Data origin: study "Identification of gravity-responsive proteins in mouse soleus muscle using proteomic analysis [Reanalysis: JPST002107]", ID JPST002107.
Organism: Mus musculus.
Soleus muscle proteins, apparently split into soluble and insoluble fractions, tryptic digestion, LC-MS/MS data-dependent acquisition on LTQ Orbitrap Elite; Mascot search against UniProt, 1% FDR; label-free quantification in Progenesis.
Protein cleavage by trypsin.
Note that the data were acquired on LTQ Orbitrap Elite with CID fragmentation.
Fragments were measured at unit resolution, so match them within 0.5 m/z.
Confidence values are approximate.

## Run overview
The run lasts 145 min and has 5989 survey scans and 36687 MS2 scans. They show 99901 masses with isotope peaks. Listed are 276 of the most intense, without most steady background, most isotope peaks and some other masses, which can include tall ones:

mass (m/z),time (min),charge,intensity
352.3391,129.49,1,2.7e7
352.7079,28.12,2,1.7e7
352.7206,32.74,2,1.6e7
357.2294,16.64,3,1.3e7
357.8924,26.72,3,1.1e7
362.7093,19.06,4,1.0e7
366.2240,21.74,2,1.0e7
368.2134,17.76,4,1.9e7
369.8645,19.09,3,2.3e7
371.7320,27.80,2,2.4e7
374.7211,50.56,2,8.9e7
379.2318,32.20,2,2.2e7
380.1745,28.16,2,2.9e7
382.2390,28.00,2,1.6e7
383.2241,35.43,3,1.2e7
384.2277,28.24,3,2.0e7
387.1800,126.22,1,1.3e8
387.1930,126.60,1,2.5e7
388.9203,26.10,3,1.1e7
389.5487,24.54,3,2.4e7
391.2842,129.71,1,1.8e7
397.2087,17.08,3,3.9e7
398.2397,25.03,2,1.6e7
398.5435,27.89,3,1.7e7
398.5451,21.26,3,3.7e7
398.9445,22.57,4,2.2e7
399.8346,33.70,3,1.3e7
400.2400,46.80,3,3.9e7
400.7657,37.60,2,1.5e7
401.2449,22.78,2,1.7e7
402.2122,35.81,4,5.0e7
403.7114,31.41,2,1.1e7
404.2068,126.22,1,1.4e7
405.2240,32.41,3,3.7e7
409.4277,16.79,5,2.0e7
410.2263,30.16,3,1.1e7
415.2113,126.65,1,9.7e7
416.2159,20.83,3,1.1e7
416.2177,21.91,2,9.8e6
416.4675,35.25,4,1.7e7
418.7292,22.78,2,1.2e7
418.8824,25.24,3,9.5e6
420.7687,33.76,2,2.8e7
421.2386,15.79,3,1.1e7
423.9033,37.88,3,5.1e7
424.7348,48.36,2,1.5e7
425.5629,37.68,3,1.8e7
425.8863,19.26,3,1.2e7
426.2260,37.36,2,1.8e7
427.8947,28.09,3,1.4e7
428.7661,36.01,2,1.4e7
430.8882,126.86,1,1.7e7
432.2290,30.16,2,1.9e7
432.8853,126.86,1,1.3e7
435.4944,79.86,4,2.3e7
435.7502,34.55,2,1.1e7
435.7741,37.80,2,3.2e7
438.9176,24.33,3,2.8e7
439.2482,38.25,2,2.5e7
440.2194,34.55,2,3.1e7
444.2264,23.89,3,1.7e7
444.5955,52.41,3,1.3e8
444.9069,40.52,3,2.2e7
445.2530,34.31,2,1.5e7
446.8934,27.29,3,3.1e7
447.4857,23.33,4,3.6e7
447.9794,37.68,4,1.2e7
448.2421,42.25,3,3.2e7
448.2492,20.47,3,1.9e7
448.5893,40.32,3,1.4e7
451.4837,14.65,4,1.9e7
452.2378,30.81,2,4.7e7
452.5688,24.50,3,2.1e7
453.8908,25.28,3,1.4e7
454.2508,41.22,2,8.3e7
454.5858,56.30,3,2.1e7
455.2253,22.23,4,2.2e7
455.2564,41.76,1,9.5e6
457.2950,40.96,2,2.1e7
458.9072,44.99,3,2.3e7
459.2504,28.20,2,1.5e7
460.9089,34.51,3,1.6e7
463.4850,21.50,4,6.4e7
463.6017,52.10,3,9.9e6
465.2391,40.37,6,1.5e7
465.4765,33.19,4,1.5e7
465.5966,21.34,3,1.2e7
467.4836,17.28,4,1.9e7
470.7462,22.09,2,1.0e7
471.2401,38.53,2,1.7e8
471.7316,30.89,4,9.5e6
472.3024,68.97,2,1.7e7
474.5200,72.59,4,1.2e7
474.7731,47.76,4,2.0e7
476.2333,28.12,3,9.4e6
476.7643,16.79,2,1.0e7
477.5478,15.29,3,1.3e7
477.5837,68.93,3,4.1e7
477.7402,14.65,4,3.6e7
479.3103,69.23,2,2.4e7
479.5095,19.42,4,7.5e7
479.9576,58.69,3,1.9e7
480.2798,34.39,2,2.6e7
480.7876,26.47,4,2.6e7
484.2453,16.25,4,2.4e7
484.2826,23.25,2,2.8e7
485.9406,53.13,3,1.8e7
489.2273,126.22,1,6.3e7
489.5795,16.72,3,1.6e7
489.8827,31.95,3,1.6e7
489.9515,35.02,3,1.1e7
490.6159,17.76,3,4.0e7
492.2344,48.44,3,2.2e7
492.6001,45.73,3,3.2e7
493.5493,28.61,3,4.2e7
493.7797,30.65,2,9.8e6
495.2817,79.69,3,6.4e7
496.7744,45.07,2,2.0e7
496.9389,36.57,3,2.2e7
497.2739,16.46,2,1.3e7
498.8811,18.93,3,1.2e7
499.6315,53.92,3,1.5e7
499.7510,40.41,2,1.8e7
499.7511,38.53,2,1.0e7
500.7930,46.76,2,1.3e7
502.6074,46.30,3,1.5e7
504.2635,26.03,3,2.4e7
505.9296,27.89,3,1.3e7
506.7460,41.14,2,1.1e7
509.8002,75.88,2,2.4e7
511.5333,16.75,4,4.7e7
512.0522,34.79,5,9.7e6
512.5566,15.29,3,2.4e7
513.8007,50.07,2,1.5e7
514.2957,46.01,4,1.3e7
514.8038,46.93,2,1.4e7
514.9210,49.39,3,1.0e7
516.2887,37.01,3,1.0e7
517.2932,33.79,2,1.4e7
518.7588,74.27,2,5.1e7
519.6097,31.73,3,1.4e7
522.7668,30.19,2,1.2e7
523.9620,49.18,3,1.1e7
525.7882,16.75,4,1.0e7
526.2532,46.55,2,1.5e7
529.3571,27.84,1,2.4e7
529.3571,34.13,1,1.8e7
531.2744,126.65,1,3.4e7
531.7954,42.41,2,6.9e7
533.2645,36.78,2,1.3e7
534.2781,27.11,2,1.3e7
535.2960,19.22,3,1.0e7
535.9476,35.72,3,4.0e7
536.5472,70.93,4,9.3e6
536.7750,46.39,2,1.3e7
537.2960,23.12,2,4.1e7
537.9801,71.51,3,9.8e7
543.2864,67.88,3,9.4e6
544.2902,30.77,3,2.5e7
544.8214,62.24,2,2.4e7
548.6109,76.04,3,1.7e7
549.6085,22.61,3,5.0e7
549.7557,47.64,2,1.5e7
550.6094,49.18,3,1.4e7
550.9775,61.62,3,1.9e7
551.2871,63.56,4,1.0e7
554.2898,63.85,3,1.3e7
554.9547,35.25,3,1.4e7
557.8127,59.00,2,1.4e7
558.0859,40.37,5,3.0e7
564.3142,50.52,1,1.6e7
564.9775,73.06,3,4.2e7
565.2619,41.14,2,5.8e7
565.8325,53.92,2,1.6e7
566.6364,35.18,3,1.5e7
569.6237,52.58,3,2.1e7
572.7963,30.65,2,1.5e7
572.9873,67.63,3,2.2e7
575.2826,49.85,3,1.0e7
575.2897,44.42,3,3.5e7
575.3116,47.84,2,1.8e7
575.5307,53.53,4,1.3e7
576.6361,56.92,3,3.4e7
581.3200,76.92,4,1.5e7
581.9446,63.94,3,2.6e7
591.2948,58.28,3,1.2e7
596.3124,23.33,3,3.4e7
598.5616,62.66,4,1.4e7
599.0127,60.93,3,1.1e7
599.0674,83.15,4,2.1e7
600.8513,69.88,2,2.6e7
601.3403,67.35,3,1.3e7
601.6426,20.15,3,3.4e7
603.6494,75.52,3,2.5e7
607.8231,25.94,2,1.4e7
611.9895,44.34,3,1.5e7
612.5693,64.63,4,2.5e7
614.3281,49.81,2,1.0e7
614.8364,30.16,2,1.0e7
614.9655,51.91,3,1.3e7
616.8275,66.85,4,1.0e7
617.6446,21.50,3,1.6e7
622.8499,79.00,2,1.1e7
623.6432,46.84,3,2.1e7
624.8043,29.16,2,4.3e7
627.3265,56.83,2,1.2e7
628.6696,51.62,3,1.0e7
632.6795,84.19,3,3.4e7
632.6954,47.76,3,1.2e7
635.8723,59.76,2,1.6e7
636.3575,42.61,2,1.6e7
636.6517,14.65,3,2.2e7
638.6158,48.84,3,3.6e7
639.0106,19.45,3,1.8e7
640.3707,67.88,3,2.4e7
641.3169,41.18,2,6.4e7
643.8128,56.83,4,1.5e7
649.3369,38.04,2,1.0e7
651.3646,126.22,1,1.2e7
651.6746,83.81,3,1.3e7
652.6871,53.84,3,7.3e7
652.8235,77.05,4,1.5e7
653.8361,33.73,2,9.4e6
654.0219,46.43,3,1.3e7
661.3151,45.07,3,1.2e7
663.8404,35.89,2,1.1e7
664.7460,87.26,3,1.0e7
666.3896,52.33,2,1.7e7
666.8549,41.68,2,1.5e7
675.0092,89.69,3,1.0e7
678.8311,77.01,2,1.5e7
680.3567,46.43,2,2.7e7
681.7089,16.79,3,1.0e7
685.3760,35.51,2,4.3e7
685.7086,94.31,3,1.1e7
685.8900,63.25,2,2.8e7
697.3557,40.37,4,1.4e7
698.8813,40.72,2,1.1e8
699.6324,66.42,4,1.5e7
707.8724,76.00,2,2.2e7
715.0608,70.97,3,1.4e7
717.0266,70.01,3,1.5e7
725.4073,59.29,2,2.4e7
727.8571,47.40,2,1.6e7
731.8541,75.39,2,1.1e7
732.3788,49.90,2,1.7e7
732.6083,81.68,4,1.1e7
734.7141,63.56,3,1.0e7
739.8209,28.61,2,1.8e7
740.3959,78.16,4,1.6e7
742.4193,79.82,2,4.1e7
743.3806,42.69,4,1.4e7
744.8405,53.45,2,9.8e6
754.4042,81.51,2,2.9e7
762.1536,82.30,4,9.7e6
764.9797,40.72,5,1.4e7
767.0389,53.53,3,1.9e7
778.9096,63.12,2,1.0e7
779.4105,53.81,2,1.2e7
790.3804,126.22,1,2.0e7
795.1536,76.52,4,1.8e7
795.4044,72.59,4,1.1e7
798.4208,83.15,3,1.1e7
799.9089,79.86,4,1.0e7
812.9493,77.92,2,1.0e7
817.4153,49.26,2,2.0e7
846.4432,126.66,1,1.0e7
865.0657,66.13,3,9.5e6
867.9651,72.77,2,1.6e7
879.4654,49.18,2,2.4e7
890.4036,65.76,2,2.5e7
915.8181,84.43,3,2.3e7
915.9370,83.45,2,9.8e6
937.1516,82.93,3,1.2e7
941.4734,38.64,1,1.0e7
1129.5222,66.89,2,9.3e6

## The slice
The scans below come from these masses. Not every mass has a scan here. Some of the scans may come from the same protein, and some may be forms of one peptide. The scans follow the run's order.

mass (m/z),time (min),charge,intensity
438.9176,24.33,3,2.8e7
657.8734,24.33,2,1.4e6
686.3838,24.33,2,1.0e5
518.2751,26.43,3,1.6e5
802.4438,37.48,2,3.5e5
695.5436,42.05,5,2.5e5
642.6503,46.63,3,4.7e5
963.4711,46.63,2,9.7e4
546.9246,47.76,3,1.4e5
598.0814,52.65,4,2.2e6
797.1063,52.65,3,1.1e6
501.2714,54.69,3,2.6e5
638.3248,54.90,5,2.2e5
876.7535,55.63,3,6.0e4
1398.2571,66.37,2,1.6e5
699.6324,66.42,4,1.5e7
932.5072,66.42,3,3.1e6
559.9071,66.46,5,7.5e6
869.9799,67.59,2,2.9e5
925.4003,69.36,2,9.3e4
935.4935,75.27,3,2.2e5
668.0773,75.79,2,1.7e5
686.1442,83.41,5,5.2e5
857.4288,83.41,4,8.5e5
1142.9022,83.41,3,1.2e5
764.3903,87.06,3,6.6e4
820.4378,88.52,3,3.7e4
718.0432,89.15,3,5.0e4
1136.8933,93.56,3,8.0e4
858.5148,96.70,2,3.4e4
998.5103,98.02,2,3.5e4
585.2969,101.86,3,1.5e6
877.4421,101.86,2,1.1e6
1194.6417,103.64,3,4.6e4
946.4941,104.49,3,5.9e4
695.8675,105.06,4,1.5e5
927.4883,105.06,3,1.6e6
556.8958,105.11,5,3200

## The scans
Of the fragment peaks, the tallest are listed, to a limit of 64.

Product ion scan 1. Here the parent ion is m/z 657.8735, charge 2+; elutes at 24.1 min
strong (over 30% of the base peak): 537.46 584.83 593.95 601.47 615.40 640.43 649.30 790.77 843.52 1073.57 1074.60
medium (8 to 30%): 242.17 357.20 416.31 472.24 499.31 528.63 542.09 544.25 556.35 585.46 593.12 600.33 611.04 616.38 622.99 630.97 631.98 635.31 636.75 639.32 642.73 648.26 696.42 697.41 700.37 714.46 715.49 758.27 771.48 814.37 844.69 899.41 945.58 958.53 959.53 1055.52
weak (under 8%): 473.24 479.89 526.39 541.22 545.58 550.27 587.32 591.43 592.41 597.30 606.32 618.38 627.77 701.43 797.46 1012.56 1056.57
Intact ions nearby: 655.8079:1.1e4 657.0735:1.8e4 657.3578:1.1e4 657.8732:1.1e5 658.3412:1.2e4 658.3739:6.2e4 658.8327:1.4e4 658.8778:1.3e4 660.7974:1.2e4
Sequence: LKDDEVAQLRK 99%
Protein: L-lactate dehydrogenase B chain (Ldhb, P16125)
Interpreted peaks: 242.17 (b2) | 357.20 (b3) | 416.31 (y3) | 472.24 (b4) | 473.24 (b4 isotope) | 479.89 (y8^2+) | 526.39 (y4-H2O) | 537.46 (y9^2+) | 544.25 (y4) | 584.83 (b10^2+) | 592.41 (y10-H2O^2+) | 597.30 (y5-H2O) | 601.47 (y10^2+) | 615.40 (y5) | 616.38 (y5 isotope) | 649.30 (prec-H2O^2+) | 700.37 (b6) | 701.43 (b6 isotope) | 714.46 (y6) | 715.49 (y6 isotope) | 771.48 (b7) | 843.52 (y7) | 844.69 (y7 isotope) | 899.41 (b8) | 958.53 (y8) | 959.53 (y8 isotope) | 1012.56 (b9) | 1055.52 (y9-H2O) | 1073.57 (y9) | 1074.60 (y9 isotope)

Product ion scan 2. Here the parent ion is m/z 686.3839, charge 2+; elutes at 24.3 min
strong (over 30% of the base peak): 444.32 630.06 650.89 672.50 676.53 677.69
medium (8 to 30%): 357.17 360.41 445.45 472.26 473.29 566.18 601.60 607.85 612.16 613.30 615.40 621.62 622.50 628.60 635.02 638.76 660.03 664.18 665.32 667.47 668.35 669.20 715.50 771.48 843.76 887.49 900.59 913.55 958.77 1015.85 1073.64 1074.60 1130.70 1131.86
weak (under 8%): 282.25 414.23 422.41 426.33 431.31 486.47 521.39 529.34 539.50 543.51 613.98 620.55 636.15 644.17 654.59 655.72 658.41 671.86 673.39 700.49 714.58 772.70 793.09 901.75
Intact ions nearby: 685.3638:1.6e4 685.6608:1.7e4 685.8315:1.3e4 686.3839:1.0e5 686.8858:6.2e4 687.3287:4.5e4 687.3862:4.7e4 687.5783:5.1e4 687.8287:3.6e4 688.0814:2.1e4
Sequence: no confident match

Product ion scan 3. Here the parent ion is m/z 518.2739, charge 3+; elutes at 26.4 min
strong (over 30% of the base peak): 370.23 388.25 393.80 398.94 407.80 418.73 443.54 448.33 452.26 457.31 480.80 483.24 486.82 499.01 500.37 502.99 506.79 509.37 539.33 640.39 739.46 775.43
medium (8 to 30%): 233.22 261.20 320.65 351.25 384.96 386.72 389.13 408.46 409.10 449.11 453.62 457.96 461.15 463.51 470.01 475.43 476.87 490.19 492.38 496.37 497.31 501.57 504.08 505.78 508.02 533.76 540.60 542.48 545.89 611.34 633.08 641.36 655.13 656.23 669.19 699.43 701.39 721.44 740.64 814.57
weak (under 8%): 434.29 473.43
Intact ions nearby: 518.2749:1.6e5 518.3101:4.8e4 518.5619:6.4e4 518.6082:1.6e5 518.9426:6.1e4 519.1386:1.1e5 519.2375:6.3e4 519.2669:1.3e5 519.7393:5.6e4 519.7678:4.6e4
Sequence: K(carb)GEKNTIVTSYNR 50% / KGEK(carb)NTIVTSYNR 30% / (carb)-KGEKNTIVTSYNR 5%
Protein: Aconitate hydratase, mitochondrial (Aco2, Q99KI0)
Interpreted peaks (best match): 351.25 (b6^2+) | 370.23 (y6^2+) | 407.80 (b7^2+) | 434.29 (y3-H2O) | 452.26 (y3) | 457.31 (b8^2+) | 539.33 (y4) | 633.08 (b11^2+) | 640.39 (y5) | 641.36 (y5 isotope) | 701.39 (b6) | 739.46 (y6) | 740.64 (y6 isotope) | 814.57 (b7)

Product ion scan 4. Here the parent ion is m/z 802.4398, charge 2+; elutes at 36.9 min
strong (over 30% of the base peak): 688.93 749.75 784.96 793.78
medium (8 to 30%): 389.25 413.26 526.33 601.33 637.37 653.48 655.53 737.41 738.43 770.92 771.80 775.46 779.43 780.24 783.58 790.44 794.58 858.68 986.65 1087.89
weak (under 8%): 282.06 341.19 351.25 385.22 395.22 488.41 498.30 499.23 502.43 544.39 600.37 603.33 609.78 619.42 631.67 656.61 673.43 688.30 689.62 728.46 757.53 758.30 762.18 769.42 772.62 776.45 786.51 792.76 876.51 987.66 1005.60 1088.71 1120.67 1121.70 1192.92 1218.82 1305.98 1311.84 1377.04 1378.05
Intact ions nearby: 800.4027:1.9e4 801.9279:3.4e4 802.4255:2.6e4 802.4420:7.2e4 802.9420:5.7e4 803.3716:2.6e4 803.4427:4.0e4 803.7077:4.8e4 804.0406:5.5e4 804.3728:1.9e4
Sequence: QVASMTK(cam)PTTIIEK 60%
Protein: Fatty acid-binding protein, heart (Fabp3, P11404), if the peptide is right
Interpreted peaks: 282.06 (b3-NH3) | 389.25 (y3) | 502.43 (y4) | 544.39 (y9^2+) | 600.37 (b6-H2O) | 601.33 (b6-NH3) | 603.33 (y5) | 653.48 (y11^2+) | 688.93 (y12^2+) | 775.46 (a7) | 783.58 (y7-H2O) | 786.51 (b7-NH3) | 793.78 (prec-H2O^2+) | 986.65 (y8) | 987.66 (y8 isotope) | 1087.89 (y9) | 1088.71 (y9 isotope) | 1218.82 (y10) | 1311.84 (b12-NH3)

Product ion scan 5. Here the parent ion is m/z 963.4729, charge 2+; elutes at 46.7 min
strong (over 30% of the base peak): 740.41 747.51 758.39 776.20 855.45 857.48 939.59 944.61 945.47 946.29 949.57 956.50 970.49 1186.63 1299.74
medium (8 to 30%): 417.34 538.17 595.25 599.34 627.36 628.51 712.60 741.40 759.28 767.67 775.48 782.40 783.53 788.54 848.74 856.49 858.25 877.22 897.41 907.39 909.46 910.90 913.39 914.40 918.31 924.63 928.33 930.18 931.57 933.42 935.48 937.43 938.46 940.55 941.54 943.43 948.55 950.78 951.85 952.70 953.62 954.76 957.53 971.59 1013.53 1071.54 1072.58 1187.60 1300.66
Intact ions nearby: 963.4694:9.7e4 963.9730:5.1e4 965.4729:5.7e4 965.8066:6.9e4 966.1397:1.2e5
Sequence: IVYGH(cam)LDDPANQEIER 90%
Protein: Aconitate hydratase, mitochondrial (Aco2, Q99KI0)
Interpreted peaks: 417.34 (y3) | 599.34 (a5) | 627.36 (b5) | 628.51 (b5 isotope) | 740.41 (b6) | 741.40 (b6 isotope) | 747.51 (y12^2+) | 776.20 (y13^2+) | 788.54 (y6) | 855.45 (b7) | 856.49 (b7 isotope) | 857.48 (y14^2+) | 956.50 (y8) | 957.53 (y8 isotope) | 970.49 (b8) | 971.59 (b8 isotope) | 1071.54 (y9) | 1072.58 (y9 isotope) | 1186.63 (y10) | 1187.60 (y10 isotope) | 1299.74 (y11) | 1300.66 (y11 isotope)

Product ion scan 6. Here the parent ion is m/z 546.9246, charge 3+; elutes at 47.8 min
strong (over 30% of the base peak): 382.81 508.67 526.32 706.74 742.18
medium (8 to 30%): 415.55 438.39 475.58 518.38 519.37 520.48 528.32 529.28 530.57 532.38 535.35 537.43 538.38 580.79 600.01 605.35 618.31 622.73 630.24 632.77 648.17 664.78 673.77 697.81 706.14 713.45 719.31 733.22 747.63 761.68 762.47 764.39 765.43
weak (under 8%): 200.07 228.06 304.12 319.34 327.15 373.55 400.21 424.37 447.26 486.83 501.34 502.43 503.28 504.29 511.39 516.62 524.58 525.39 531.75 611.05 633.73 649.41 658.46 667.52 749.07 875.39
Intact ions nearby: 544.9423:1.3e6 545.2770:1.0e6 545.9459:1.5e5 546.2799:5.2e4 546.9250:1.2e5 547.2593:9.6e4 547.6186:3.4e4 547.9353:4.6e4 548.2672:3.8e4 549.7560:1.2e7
Sequence: (cam)-VAM(ox)SHFEPSEYIR 75%
Protein: Aconitate hydratase, mitochondrial (Aco2, Q99KI0), if the peptide is right
Interpreted peaks: 200.07 (a2) | 228.06 (b2) | 382.81 (y6^2+) | 438.39 (b7^2+ or y7-H2O^2+) | 447.26 (y7^2+) | 486.83 (b8^2+) | 530.57 (b9^2+) | 632.77 (y10^2+) | 706.74 (y11^2+) | 742.18 (y12^2+) | 764.39 (y6) | 875.39 (b7)

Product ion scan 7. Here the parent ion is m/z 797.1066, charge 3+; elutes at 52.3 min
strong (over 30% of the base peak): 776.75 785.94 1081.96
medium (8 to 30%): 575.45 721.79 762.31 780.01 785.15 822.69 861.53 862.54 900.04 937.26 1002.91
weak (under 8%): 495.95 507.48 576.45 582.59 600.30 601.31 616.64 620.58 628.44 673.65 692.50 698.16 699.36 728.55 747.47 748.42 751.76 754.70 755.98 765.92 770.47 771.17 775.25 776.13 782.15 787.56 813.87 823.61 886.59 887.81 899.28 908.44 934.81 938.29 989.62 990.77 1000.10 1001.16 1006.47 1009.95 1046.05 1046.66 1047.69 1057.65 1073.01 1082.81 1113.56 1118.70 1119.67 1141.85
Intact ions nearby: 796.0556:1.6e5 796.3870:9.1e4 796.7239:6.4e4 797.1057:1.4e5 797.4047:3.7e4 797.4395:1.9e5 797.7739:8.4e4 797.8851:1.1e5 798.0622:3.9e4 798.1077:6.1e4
Sequence: QVASMTKPTTIIEKNGDTITIK 99%
Protein: Fatty acid-binding protein, heart (Fabp3, P11404)
Interpreted peaks: 575.45 (y5) | 576.45 (y5 isotope) | 721.79 (y20^3+) | 747.47 (y7) | 748.42 (y7 isotope) | 822.69 (y15^2+) | 861.53 (y8) | 862.54 (y8 isotope) | 937.26 (y17^2+) | 989.62 (y9) | 1002.91 (y18^2+) | 1081.96 (y20^2+) | 1118.70 (y10) | 1119.67 (y10 isotope)

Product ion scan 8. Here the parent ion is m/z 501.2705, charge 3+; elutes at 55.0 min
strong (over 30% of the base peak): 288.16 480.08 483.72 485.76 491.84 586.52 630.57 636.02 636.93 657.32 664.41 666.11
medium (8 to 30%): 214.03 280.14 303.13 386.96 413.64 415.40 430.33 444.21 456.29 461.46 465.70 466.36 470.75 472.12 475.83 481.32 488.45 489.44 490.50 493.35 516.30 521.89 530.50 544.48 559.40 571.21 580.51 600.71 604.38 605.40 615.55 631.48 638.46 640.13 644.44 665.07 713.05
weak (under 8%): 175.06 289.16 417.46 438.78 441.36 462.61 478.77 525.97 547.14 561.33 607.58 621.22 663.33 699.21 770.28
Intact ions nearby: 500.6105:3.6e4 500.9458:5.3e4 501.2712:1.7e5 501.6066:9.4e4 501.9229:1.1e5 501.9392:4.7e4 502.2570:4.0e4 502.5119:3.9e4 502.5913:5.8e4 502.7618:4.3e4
Sequence: SSGVEGRDVVDLIR 99%
Protein: Hexokinase-2 (Hk2, O08528)
Interpreted peaks: 214.03 (b3-H2O) | 288.16 (y2) | 415.40 (y7^2+) | 444.21 (b9^2+) | 493.35 (y8^2+) | 516.30 (y4) | 521.89 (y9^2+) | 586.52 (y10^2+) | 615.55 (y5) | 636.02 (y11^2+) | 664.41 (y12^2+ or b13^2+) | 770.28 (b8-H2O)

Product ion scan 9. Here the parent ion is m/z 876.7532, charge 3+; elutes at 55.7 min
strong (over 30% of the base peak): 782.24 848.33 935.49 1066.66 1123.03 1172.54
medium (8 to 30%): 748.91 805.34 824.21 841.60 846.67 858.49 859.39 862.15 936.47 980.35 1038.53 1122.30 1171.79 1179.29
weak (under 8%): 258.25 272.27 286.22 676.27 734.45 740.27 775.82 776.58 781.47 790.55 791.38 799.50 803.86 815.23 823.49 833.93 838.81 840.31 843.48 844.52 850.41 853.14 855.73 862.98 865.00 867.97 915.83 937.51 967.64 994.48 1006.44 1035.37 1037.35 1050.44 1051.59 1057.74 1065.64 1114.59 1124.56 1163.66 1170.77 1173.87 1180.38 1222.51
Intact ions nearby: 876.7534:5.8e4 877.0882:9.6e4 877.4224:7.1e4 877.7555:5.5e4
Sequence: WVVIGDENYGEGSSREH(cam)AALEPR 30%
Protein: Aconitate hydratase, mitochondrial (Aco2, Q99KI0), if the peptide is right
Interpreted peaks: 272.27 (y2) | 286.22 (b2) | 781.47 (b7-H2O) | 799.50 (b7) | 850.41 (y7) | 858.49 (y15^2+) | 980.35 (y17^2+) | 1122.30 (y20^2+) | 1172.54 (y21^2+) | 1179.29 (b21^2+) | 1222.51 (y10)

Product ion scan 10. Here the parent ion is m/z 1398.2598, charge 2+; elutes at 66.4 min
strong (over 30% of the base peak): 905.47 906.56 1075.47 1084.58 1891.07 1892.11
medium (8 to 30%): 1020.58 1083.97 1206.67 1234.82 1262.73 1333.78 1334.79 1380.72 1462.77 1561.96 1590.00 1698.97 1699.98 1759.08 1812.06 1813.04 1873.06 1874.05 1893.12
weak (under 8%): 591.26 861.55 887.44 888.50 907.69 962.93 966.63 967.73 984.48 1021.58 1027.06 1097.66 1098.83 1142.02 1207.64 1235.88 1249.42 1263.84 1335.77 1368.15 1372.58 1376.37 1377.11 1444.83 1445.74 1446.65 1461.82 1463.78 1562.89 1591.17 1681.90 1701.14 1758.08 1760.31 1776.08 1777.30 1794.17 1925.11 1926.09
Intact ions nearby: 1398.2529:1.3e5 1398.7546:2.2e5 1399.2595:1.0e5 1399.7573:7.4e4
Sequence: SLVTLDGGKLIHVQKWN(deam)GQETTLTR 99%
Protein: Fatty acid-binding protein, heart (Fabp3, P11404)
Interpreted peaks: 905.47 (y8) | 906.56 (y8 isotope) | 966.63 (b10-H2O) | 1020.58 (y9) | 1021.58 (y9 isotope) | 1027.06 (y17^2+) | 1084.58 (y19^2+) | 1097.66 (b11) | 1098.83 (b11 isotope) | 1206.67 (y10) | 1207.64 (y10 isotope) | 1234.82 (b12) | 1235.88 (b12 isotope) | 1333.78 (b13) | 1334.79 (y11) | 1335.77 (y11 isotope) | 1445.74 (y12-NH3) | 1446.65 (y12-NH3 isotope) | 1461.82 (b14) | 1462.77 (y12) | 1463.78 (y12 isotope) | 1561.96 (y13) | 1562.89 (y13 isotope) | 1590.00 (b15) | 1591.17 (b15 isotope) | 1681.90 (y14-NH3) | 1698.97 (y14) | 1699.98 (y14 isotope) | 1758.08 (b16-H2O) | 1759.08 (b16-NH3) | 1776.08 (b16) | 1812.06 (y15) | 1813.04 (y15 isotope) | 1873.06 (b17-H2O) | 1874.05 (b17-H2O isotope) | 1891.07 (b17) | 1892.11 (b17 isotope) | 1925.11 (y16) | 1926.09 (y16 isotope)

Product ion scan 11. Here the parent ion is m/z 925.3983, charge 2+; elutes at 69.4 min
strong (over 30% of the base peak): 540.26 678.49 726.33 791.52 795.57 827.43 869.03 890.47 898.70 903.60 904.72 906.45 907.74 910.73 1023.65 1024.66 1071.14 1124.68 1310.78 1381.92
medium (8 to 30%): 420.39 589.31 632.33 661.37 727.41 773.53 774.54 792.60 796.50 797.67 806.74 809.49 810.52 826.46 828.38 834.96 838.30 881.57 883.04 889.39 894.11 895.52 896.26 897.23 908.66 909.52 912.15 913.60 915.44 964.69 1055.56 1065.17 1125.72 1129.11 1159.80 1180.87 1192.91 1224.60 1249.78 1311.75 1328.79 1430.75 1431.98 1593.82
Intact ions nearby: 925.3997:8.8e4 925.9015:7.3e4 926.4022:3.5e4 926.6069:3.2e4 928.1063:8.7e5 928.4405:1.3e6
Sequence: (cam)-AKYPDYEVTWADDGY 60% / AK(cam)YPDYEVTWADDGY 10%
Protein: 14 kDa phosphohistidine phosphatase (Phpt1, Q9DAK9), if the peptide is right
Interpreted peaks (best match): 420.39 (b3) | 540.26 (y5) | 632.33 (b5) | 726.33 (y6) | 727.41 (y6 isotope) | 795.57 (b6) | 806.74 (b13^2+) | 809.49 (y7-H2O) | 827.43 (y7) | 828.38 (y7 isotope) | 1023.65 (b8) | 1024.66 (b8 isotope) | 1055.56 (y9) | 1124.68 (b9) | 1125.72 (b9 isotope) | 1310.78 (b10) | 1311.75 (b10 isotope) | 1381.92 (b11) | 1430.75 (y12) | 1593.82 (y13)

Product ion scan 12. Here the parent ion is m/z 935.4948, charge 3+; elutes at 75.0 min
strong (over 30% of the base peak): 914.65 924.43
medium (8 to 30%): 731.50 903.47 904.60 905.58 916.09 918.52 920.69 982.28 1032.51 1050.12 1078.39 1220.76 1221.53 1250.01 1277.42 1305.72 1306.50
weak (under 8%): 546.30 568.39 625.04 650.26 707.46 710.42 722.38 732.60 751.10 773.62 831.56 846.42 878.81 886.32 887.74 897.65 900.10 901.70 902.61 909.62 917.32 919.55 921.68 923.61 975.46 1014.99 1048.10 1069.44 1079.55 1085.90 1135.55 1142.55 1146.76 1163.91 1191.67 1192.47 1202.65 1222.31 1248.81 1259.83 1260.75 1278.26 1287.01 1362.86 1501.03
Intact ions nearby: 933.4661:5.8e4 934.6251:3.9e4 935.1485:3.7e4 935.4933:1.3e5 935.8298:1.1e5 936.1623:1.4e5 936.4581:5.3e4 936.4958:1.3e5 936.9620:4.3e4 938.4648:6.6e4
Sequence: GHLDNISNNLLIGAINIENGK(cm)ANSVR 65%
Protein: Aconitate hydratase, mitochondrial (Aco2, Q99KI0), if the peptide is right
Interpreted peaks: 546.30 (y5) | 650.26 (b6) | 722.38 (y13^2+) | 773.62 (b15^2+) | 903.47 (y8) | 920.69 (y17^2+) | 1032.51 (y9) | 1078.39 (b10 or y20^2+) | 1259.83 (y11) | 1260.75 (y11 isotope) | 1305.72 (y24^2+)

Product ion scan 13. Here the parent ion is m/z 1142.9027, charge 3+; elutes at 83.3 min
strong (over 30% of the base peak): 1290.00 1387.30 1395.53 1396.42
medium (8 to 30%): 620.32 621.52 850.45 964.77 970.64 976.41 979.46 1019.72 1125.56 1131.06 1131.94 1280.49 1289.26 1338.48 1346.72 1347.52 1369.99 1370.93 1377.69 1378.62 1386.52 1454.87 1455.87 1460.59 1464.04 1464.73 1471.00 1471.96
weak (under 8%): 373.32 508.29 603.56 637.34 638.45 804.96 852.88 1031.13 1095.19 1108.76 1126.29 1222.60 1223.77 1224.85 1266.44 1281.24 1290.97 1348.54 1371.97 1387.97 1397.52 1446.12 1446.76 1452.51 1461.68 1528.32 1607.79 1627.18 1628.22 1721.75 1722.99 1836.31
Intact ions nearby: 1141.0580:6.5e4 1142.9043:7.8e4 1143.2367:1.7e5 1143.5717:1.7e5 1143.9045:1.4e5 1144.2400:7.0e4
Sequence: C(cam)VIKHPN(deam)GTQETILLNHTFNETQIEWFR 95%
Protein: Aconitate hydratase, mitochondrial (Aco2, Q99KI0)
Interpreted peaks: 373.32 (b3) | 508.29 (y3) | 620.32 (y4-NH3 or b5-H2O) | 637.34 (y4) | 850.45 (b7) | 976.41 (y24^3+) | 979.46 (y7 or b17^2+) | 1031.13 (y16^2+) | 1108.76 (y8) | 1222.60 (y9) | 1223.77 (y9 isotope) | 1224.85 (b21^2+) | 1266.44 (b22-H2O^2+) | 1280.49 (y21-H2O^2+) | 1289.26 (y21^2+) | 1346.72 (y22^2+) | 1369.99 (y10) | 1370.93 (y10 isotope) | 1395.53 (y23^2+) | 1454.87 (y24-H2O^2+) | 1460.59 (b25^2+) | 1464.04 (y24^2+) | 1471.00 (y11) | 1471.96 (y11 isotope) | 1607.79 (y12) | 1627.18 (b27^2+) | 1721.75 (y13)

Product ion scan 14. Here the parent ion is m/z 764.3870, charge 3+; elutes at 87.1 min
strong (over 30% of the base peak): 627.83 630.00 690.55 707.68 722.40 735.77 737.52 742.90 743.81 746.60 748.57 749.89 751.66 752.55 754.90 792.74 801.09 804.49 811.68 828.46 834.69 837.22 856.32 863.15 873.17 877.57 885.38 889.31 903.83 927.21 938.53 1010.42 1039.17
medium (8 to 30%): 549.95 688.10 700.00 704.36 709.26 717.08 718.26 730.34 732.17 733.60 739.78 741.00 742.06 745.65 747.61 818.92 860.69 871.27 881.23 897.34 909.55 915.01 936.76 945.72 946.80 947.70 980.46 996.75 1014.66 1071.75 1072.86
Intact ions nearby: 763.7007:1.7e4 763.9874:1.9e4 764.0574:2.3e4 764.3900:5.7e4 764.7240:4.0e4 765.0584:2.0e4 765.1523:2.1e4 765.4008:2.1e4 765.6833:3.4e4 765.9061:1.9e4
Sequence: K(cm)IWC(cam)FGPDGTGPNILTDITK 30%
Protein: Elongation factor 2 (Eef2, P58252), if the peptide is right
Interpreted peaks: 688.10 (b12^2+) | 690.55 (y6) | 749.89 (y15^2+) | 903.83 (y17^2+) | 996.75 (y18^2+) | 1014.66 (y9) | 1071.75 (y10)

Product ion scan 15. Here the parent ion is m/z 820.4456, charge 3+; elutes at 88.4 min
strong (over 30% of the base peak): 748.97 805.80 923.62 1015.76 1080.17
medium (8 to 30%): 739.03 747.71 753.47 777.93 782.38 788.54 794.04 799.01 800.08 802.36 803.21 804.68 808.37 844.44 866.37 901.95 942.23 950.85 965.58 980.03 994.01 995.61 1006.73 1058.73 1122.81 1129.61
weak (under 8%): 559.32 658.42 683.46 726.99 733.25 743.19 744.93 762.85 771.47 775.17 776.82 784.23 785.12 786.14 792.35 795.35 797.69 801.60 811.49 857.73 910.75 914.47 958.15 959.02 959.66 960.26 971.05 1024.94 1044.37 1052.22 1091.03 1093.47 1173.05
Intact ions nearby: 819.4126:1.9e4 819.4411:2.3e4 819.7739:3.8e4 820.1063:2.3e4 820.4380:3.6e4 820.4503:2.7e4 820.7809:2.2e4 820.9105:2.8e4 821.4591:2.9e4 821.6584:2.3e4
Sequence: not identified

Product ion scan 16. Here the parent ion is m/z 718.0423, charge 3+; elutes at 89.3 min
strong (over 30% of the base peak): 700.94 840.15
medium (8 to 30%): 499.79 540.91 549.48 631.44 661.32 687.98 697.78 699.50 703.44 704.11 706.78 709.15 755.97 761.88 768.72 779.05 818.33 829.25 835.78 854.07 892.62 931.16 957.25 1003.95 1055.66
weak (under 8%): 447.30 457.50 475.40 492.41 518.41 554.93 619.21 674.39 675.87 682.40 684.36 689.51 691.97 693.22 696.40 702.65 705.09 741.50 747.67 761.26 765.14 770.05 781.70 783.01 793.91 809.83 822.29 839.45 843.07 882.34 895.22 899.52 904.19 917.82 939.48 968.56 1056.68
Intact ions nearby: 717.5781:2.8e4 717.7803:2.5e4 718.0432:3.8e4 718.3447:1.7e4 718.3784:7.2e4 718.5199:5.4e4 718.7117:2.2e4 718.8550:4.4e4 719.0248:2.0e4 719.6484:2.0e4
Sequence: (carb)-RAKDINQEVYNFLATAGAK 75% / RAK(carb)DINQEVYNFLATAGAK 5%
Protein: Aconitate hydratase, mitochondrial (Aco2, Q99KI0), if the peptide is right
Interpreted peaks (best match): 447.30 (y5) | 499.79 (b8^2+) | 518.41 (y6) | 549.48 (b9^2+) | 631.44 (y7) | 687.98 (b11^2+) | 706.78 (y13^2+) | 741.50 (b6) | 818.33 (b13^2+) | 892.62 (y9) | 939.48 (b16^2+) | 1003.95 (b18^2+) | 1055.66 (y10) | 1056.68 (y10 isotope)

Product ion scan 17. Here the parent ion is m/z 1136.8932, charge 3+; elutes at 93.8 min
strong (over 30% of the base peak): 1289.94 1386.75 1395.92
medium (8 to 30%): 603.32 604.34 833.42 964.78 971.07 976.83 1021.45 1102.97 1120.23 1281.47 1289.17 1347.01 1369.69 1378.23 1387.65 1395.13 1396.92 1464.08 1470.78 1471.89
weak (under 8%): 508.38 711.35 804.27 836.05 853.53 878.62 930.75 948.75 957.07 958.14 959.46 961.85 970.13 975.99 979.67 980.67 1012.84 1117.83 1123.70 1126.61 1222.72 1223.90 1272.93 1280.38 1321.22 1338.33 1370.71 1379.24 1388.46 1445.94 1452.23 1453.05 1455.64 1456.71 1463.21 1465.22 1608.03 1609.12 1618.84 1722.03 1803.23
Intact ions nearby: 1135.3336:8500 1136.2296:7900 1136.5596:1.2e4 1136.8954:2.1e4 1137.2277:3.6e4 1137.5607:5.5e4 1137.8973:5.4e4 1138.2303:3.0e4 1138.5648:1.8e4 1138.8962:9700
Sequence: C(pyrocam)VIKHPNGTQETILLNHTFNETQIEWFR 35%
Protein: Aconitate hydratase, mitochondrial (Aco2, Q99KI0), if the peptide is right
Interpreted peaks: 508.38 (y3) | 603.32 (b5-H2O) | 604.34 (b5-H2O isotope) | 878.62 (y6) | 975.99 (y24^3+) | 979.67 (y7) | 980.67 (y7 isotope) | 1222.72 (y9) | 1223.90 (y9 isotope) | 1289.17 (y21^2+) | 1321.22 (b23-H2O^2+) | 1369.69 (y10) | 1370.71 (y10 isotope) | 1386.75 (b24^2+) | 1395.13 (y23^2+) | 1463.21 (y24^2+) | 1470.78 (y11) | 1471.89 (y11 isotope)

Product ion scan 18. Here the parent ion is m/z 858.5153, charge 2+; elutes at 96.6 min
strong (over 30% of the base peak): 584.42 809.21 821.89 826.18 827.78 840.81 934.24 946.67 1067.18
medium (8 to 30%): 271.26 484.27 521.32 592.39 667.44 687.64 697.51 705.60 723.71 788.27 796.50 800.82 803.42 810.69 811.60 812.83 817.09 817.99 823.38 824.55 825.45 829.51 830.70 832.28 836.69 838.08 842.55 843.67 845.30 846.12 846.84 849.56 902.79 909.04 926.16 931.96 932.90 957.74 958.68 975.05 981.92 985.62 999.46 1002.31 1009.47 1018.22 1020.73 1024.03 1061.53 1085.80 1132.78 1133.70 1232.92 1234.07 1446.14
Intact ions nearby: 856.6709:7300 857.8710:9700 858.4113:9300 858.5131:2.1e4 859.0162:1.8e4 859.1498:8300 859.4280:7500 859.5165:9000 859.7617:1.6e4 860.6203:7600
Sequence: (cam)-NVNVFKFIIPQIVK 70%
Protein: L-lactate dehydrogenase B chain (Ldhb, P16125), if the peptide is right
Interpreted peaks: 271.26 (b2) | 484.27 (b4) | 584.42 (y5) | 697.51 (y6) | 723.71 (y12^2+) | 810.69 (y7) | 811.60 (y7 isotope) | 849.56 (prec-H2O^2+) | 957.74 (y8) | 958.68 (y8 isotope) | 1085.80 (y9) | 1132.78 (b9) | 1133.70 (b9 isotope) | 1232.92 (y10) | 1234.07 (y10 isotope)

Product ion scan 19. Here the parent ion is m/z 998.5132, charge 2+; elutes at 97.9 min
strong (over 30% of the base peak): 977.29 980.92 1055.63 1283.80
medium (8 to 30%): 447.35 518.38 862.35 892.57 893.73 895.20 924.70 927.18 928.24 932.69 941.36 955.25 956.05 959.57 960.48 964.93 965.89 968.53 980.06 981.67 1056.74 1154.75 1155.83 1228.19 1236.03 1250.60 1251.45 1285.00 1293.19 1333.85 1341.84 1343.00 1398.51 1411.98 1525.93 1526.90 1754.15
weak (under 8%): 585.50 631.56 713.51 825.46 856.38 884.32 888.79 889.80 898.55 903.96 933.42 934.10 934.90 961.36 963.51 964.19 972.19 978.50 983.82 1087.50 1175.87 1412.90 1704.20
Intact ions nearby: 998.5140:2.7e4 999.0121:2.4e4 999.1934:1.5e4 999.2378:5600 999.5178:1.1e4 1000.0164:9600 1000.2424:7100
Sequence: (carb)-AKDINQEVYNFLATAGAK 70% / AK(carb)DINQEVYNFLATAGAK 20%
Protein: Aconitate hydratase, mitochondrial (Aco2, Q99KI0)
Interpreted peaks (best match): 447.35 (y5) | 518.38 (y6) | 585.50 (b5) | 631.56 (y7) | 713.51 (b6) | 825.46 (b7-NH3) | 892.57 (y9) | 932.69 (y17-H2O^2+) | 1055.63 (y10) | 1056.74 (y10 isotope) | 1087.50 (b9-NH3) | 1154.75 (y11) | 1155.83 (y11 isotope) | 1283.80 (y12) | 1411.98 (y13) | 1412.90 (y13 isotope) | 1525.93 (y14) | 1526.90 (y14 isotope) | 1754.15 (y16)

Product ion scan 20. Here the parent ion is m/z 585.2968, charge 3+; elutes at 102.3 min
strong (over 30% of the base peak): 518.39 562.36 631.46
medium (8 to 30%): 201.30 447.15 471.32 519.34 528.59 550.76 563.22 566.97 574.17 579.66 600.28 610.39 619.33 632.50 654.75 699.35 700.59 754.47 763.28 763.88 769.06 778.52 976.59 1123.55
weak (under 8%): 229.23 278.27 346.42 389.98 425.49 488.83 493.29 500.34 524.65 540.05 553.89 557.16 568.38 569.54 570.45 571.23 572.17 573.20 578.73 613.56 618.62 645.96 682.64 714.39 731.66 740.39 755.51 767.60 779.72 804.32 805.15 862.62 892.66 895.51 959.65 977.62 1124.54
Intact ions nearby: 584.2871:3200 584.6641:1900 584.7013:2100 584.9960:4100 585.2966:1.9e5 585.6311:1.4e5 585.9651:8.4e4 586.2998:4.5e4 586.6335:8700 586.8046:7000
Sequence: DINQEVYNFLATAGAK 99%
Protein: Aconitate hydratase, mitochondrial (Aco2, Q99KI0)
Interpreted peaks: 229.23 (b2) | 346.42 (y4) | 389.98 (y8^2+) | 447.15 (y9^2+ or y5) | 471.32 (b4) | 488.83 (b8^2+) | 500.34 (y6-H2O) | 518.39 (y6) | 519.34 (y6 isotope) | 528.59 (y10^2+) | 562.36 (b9^2+) | 579.66 (prec-H2O^3+) | 600.28 (b5) | 631.46 (y7) | 632.50 (y7 isotope) | 654.75 (b11^2+) | 699.35 (b6) | 740.39 (b13^2+) | 754.47 (y14-H2O^2+) | 763.88 (y14^2+) | 769.06 (b14^2+) | 778.52 (y8) | 892.66 (y9) | 976.59 (b8) | 977.62 (b8 isotope) | 1123.55 (b9) | 1124.54 (b9 isotope)

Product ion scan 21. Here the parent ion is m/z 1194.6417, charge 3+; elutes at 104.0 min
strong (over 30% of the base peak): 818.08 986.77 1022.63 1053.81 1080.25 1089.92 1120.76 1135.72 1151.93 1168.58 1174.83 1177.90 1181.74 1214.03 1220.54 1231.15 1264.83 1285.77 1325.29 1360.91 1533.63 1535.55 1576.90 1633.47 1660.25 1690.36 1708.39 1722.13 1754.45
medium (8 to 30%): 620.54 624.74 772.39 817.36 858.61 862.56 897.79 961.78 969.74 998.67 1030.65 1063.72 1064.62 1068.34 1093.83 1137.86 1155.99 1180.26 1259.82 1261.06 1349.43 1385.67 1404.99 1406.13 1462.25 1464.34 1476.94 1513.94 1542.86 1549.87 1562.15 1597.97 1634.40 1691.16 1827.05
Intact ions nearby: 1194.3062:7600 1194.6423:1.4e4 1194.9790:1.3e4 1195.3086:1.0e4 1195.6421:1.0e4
Sequence: LIASVADDEAAVPNNKITVVGVGQVGMAC(cam)AISILGK with an M+1 precursor 40% / LIASVADDEAAVPNN(deam)KITVVGVGQVGMAC(cam)AISILGK 10% / LIASVADDEAAVPN(deam)NKITVVGVGQVGMAC(cam)AISILGK 10%
Protein: L-lactate dehydrogenase B chain (Ldhb, P16125), if the peptide is right
Interpreted peaks (best match): 961.78 (b19^2+) | 1030.65 (b21-H2O^2+) | 1063.72 (y10) | 1064.62 (y10 isotope) | 1080.25 (b22-H2O^2+) | 1120.76 (y11) | 1181.74 (b24^2+) | 1214.03 (y24^2+) | 1231.15 (b25^2+) | 1259.82 (b26^2+) | 1325.29 (b27^2+) | 1360.91 (b28^2+) | 1513.94 (y30^2+) | 1542.86 (y16-H2O)

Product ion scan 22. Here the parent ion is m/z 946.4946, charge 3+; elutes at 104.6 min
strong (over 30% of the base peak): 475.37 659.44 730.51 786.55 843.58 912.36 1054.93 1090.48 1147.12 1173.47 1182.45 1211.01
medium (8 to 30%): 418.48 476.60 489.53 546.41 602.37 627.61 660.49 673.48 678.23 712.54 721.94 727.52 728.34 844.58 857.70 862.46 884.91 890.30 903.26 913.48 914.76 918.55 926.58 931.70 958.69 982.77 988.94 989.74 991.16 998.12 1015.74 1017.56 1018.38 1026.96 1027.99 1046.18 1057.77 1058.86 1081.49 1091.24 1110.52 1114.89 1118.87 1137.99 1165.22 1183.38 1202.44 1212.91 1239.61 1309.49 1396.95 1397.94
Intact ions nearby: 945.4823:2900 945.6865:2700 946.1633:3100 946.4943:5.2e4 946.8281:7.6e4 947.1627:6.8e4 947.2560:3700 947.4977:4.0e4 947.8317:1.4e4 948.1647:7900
Sequence: unassigned

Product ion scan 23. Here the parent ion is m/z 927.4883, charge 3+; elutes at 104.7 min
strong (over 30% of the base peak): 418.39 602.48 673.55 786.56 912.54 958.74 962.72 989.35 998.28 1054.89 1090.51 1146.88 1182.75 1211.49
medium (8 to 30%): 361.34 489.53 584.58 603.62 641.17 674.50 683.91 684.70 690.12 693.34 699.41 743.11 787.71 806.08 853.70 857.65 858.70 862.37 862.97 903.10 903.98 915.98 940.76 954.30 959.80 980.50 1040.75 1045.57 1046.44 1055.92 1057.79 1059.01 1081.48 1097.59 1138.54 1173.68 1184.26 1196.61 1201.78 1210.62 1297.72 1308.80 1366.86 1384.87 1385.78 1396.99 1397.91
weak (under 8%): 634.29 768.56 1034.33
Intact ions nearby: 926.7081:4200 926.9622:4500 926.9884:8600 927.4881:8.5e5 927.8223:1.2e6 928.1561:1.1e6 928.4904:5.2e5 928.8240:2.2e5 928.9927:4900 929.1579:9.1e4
Sequence: NDANPETHAFVTSPEIVTALAIAGTLK 99%
Protein: Aconitate hydratase, mitochondrial (Aco2, Q99KI0)
Interpreted peaks: 361.34 (y3) | 418.39 (y4) | 489.53 (y5) | 602.48 (y6) | 603.62 (y6 isotope) | 673.55 (y7) | 674.50 (y7 isotope) | 683.91 (b13-H2O^2+) | 768.56 (y8-H2O) | 786.56 (y8) | 787.71 (y8 isotope) | 806.08 (b15^2+) | 853.70 (b16-H2O^2+) | 857.65 (y9) | 858.70 (y9 isotope) | 862.37 (b16^2+ or b8-NH3) | 903.10 (b17-H2O^2+) | 958.74 (y10) | 959.80 (y10 isotope) | 962.72 (b18^2+) | 998.28 (b19^2+) | 1040.75 (y11-NH3) | 1054.89 (b20^2+) | 1057.79 (y11) | 1090.51 (b21^2+) | 1097.59 (b10) | 1146.88 (b22^2+) | 1196.61 (b11) | 1201.78 (b24-H2O^2+) | 1210.62 (b24^2+) | 1297.72 (b12) | 1308.80 (b26-H2O^2+) | 1384.87 (b13) | 1385.78 (b13 isotope) | 1396.99 (y14) | 1397.91 (y14 isotope)

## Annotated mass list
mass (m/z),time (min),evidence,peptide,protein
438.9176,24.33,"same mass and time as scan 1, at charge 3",LKDDEVAQLRK,Ldhb
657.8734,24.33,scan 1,LKDDEVAQLRK,Ldhb
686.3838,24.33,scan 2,unknown,-
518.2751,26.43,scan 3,K(carb)GEKNTIVTSYNR (site uncertain),Aco2
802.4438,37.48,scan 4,QVASMTK(cam)PTTIIEK (uncertain),"Fabp3, if the peptide is right"
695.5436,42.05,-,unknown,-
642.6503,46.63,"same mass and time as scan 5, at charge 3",IVYGH(cam)LDDPANQEIER,Aco2
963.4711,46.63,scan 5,IVYGH(cam)LDDPANQEIER,Aco2
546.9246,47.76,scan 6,(cam)-VAM(ox)SHFEPSEYIR (uncertain),"Aco2, if the peptide is right"
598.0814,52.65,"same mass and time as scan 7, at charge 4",QVASMTKPTTIIEKNGDTITIK,Fabp3
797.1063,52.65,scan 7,QVASMTKPTTIIEKNGDTITIK,Fabp3
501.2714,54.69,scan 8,SSGVEGRDVVDLIR,Hk2
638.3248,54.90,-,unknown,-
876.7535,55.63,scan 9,WVVIGDENYGEGSSREH(cam)AALEPR (only a guess),"Aco2, if the peptide is right"
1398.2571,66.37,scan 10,SLVTLDGGKLIHVQKWN(deam)GQETTLTR,Fabp3
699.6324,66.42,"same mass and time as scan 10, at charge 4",SLVTLDGGKLIHVQKWN(deam)GQETTLTR,Fabp3
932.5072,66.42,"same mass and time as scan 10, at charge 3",SLVTLDGGKLIHVQKWN(deam)GQETTLTR,Fabp3
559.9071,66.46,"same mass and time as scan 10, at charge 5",SLVTLDGGKLIHVQKWN(deam)GQETTLTR,Fabp3
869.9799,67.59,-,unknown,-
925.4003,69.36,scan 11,(cam)-AKYPDYEVTWADDGY (uncertain),"Phpt1, if the peptide is right"
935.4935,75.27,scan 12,GHLDNISNNLLIGAINIENGK(cm)ANSVR (uncertain),"Aco2, if the peptide is right"
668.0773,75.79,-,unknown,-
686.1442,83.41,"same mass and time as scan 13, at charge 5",C(cam)VIKHPN(deam)GTQETILLNHTFNETQIEWFR,Aco2
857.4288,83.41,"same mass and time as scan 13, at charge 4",C(cam)VIKHPN(deam)GTQETILLNHTFNETQIEWFR,Aco2
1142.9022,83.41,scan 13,C(cam)VIKHPN(deam)GTQETILLNHTFNETQIEWFR,Aco2
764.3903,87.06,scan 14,K(cm)IWC(cam)FGPDGTGPNILTDITK (only a guess),"Eef2, if the peptide is right"
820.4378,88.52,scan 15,unknown,-
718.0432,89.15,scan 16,(carb)-RAKDINQEVYNFLATAGAK (uncertain),"Aco2, if the peptide is right"
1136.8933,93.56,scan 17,C(pyrocam)VIKHPNGTQETILLNHTFNETQIEWFR (only a guess),"Aco2, if the peptide is right"
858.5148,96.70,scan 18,(cam)-NVNVFKFIIPQIVK (uncertain),"Ldhb, if the peptide is right"
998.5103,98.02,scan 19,(carb)-AKDINQEVYNFLATAGAK (site uncertain),Aco2
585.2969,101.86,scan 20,DINQEVYNFLATAGAK,Aco2
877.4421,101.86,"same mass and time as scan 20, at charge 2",DINQEVYNFLATAGAK,Aco2
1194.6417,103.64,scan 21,LIASVADDEAAVPNNKITVVGVGQVGMAC(cam)AISILGK with an M+1 precursor (only a guess),"Ldhb, if the peptide is right"
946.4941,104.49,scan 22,unknown,-
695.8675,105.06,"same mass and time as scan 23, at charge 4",NDANPETHAFVTSPEIVTALAIAGTLK,Aco2
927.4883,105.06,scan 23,NDANPETHAFVTSPEIVTALAIAGTLK,Aco2
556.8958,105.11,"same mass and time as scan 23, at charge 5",NDANPETHAFVTSPEIVTALAIAGTLK,Aco2

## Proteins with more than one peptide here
- Scans 3, 5, 13, 19, 20 and 23: 6 peptides of Aconitate hydratase, mitochondrial (Aco2, Q99KI0). These scans cover residues 69-84, 143-160, 462-474, 480-506 and 740-767 of its 780 residues. Scans 6, 9, 12, 16 and 17 may belong here too.
- Scans 7 and 10: 2 peptides of Fatty acid-binding protein, heart (Fabp3, P11404). These scans cover residues 32-53 and 83-107 of its 133 residues. Scan 4 may belong here too.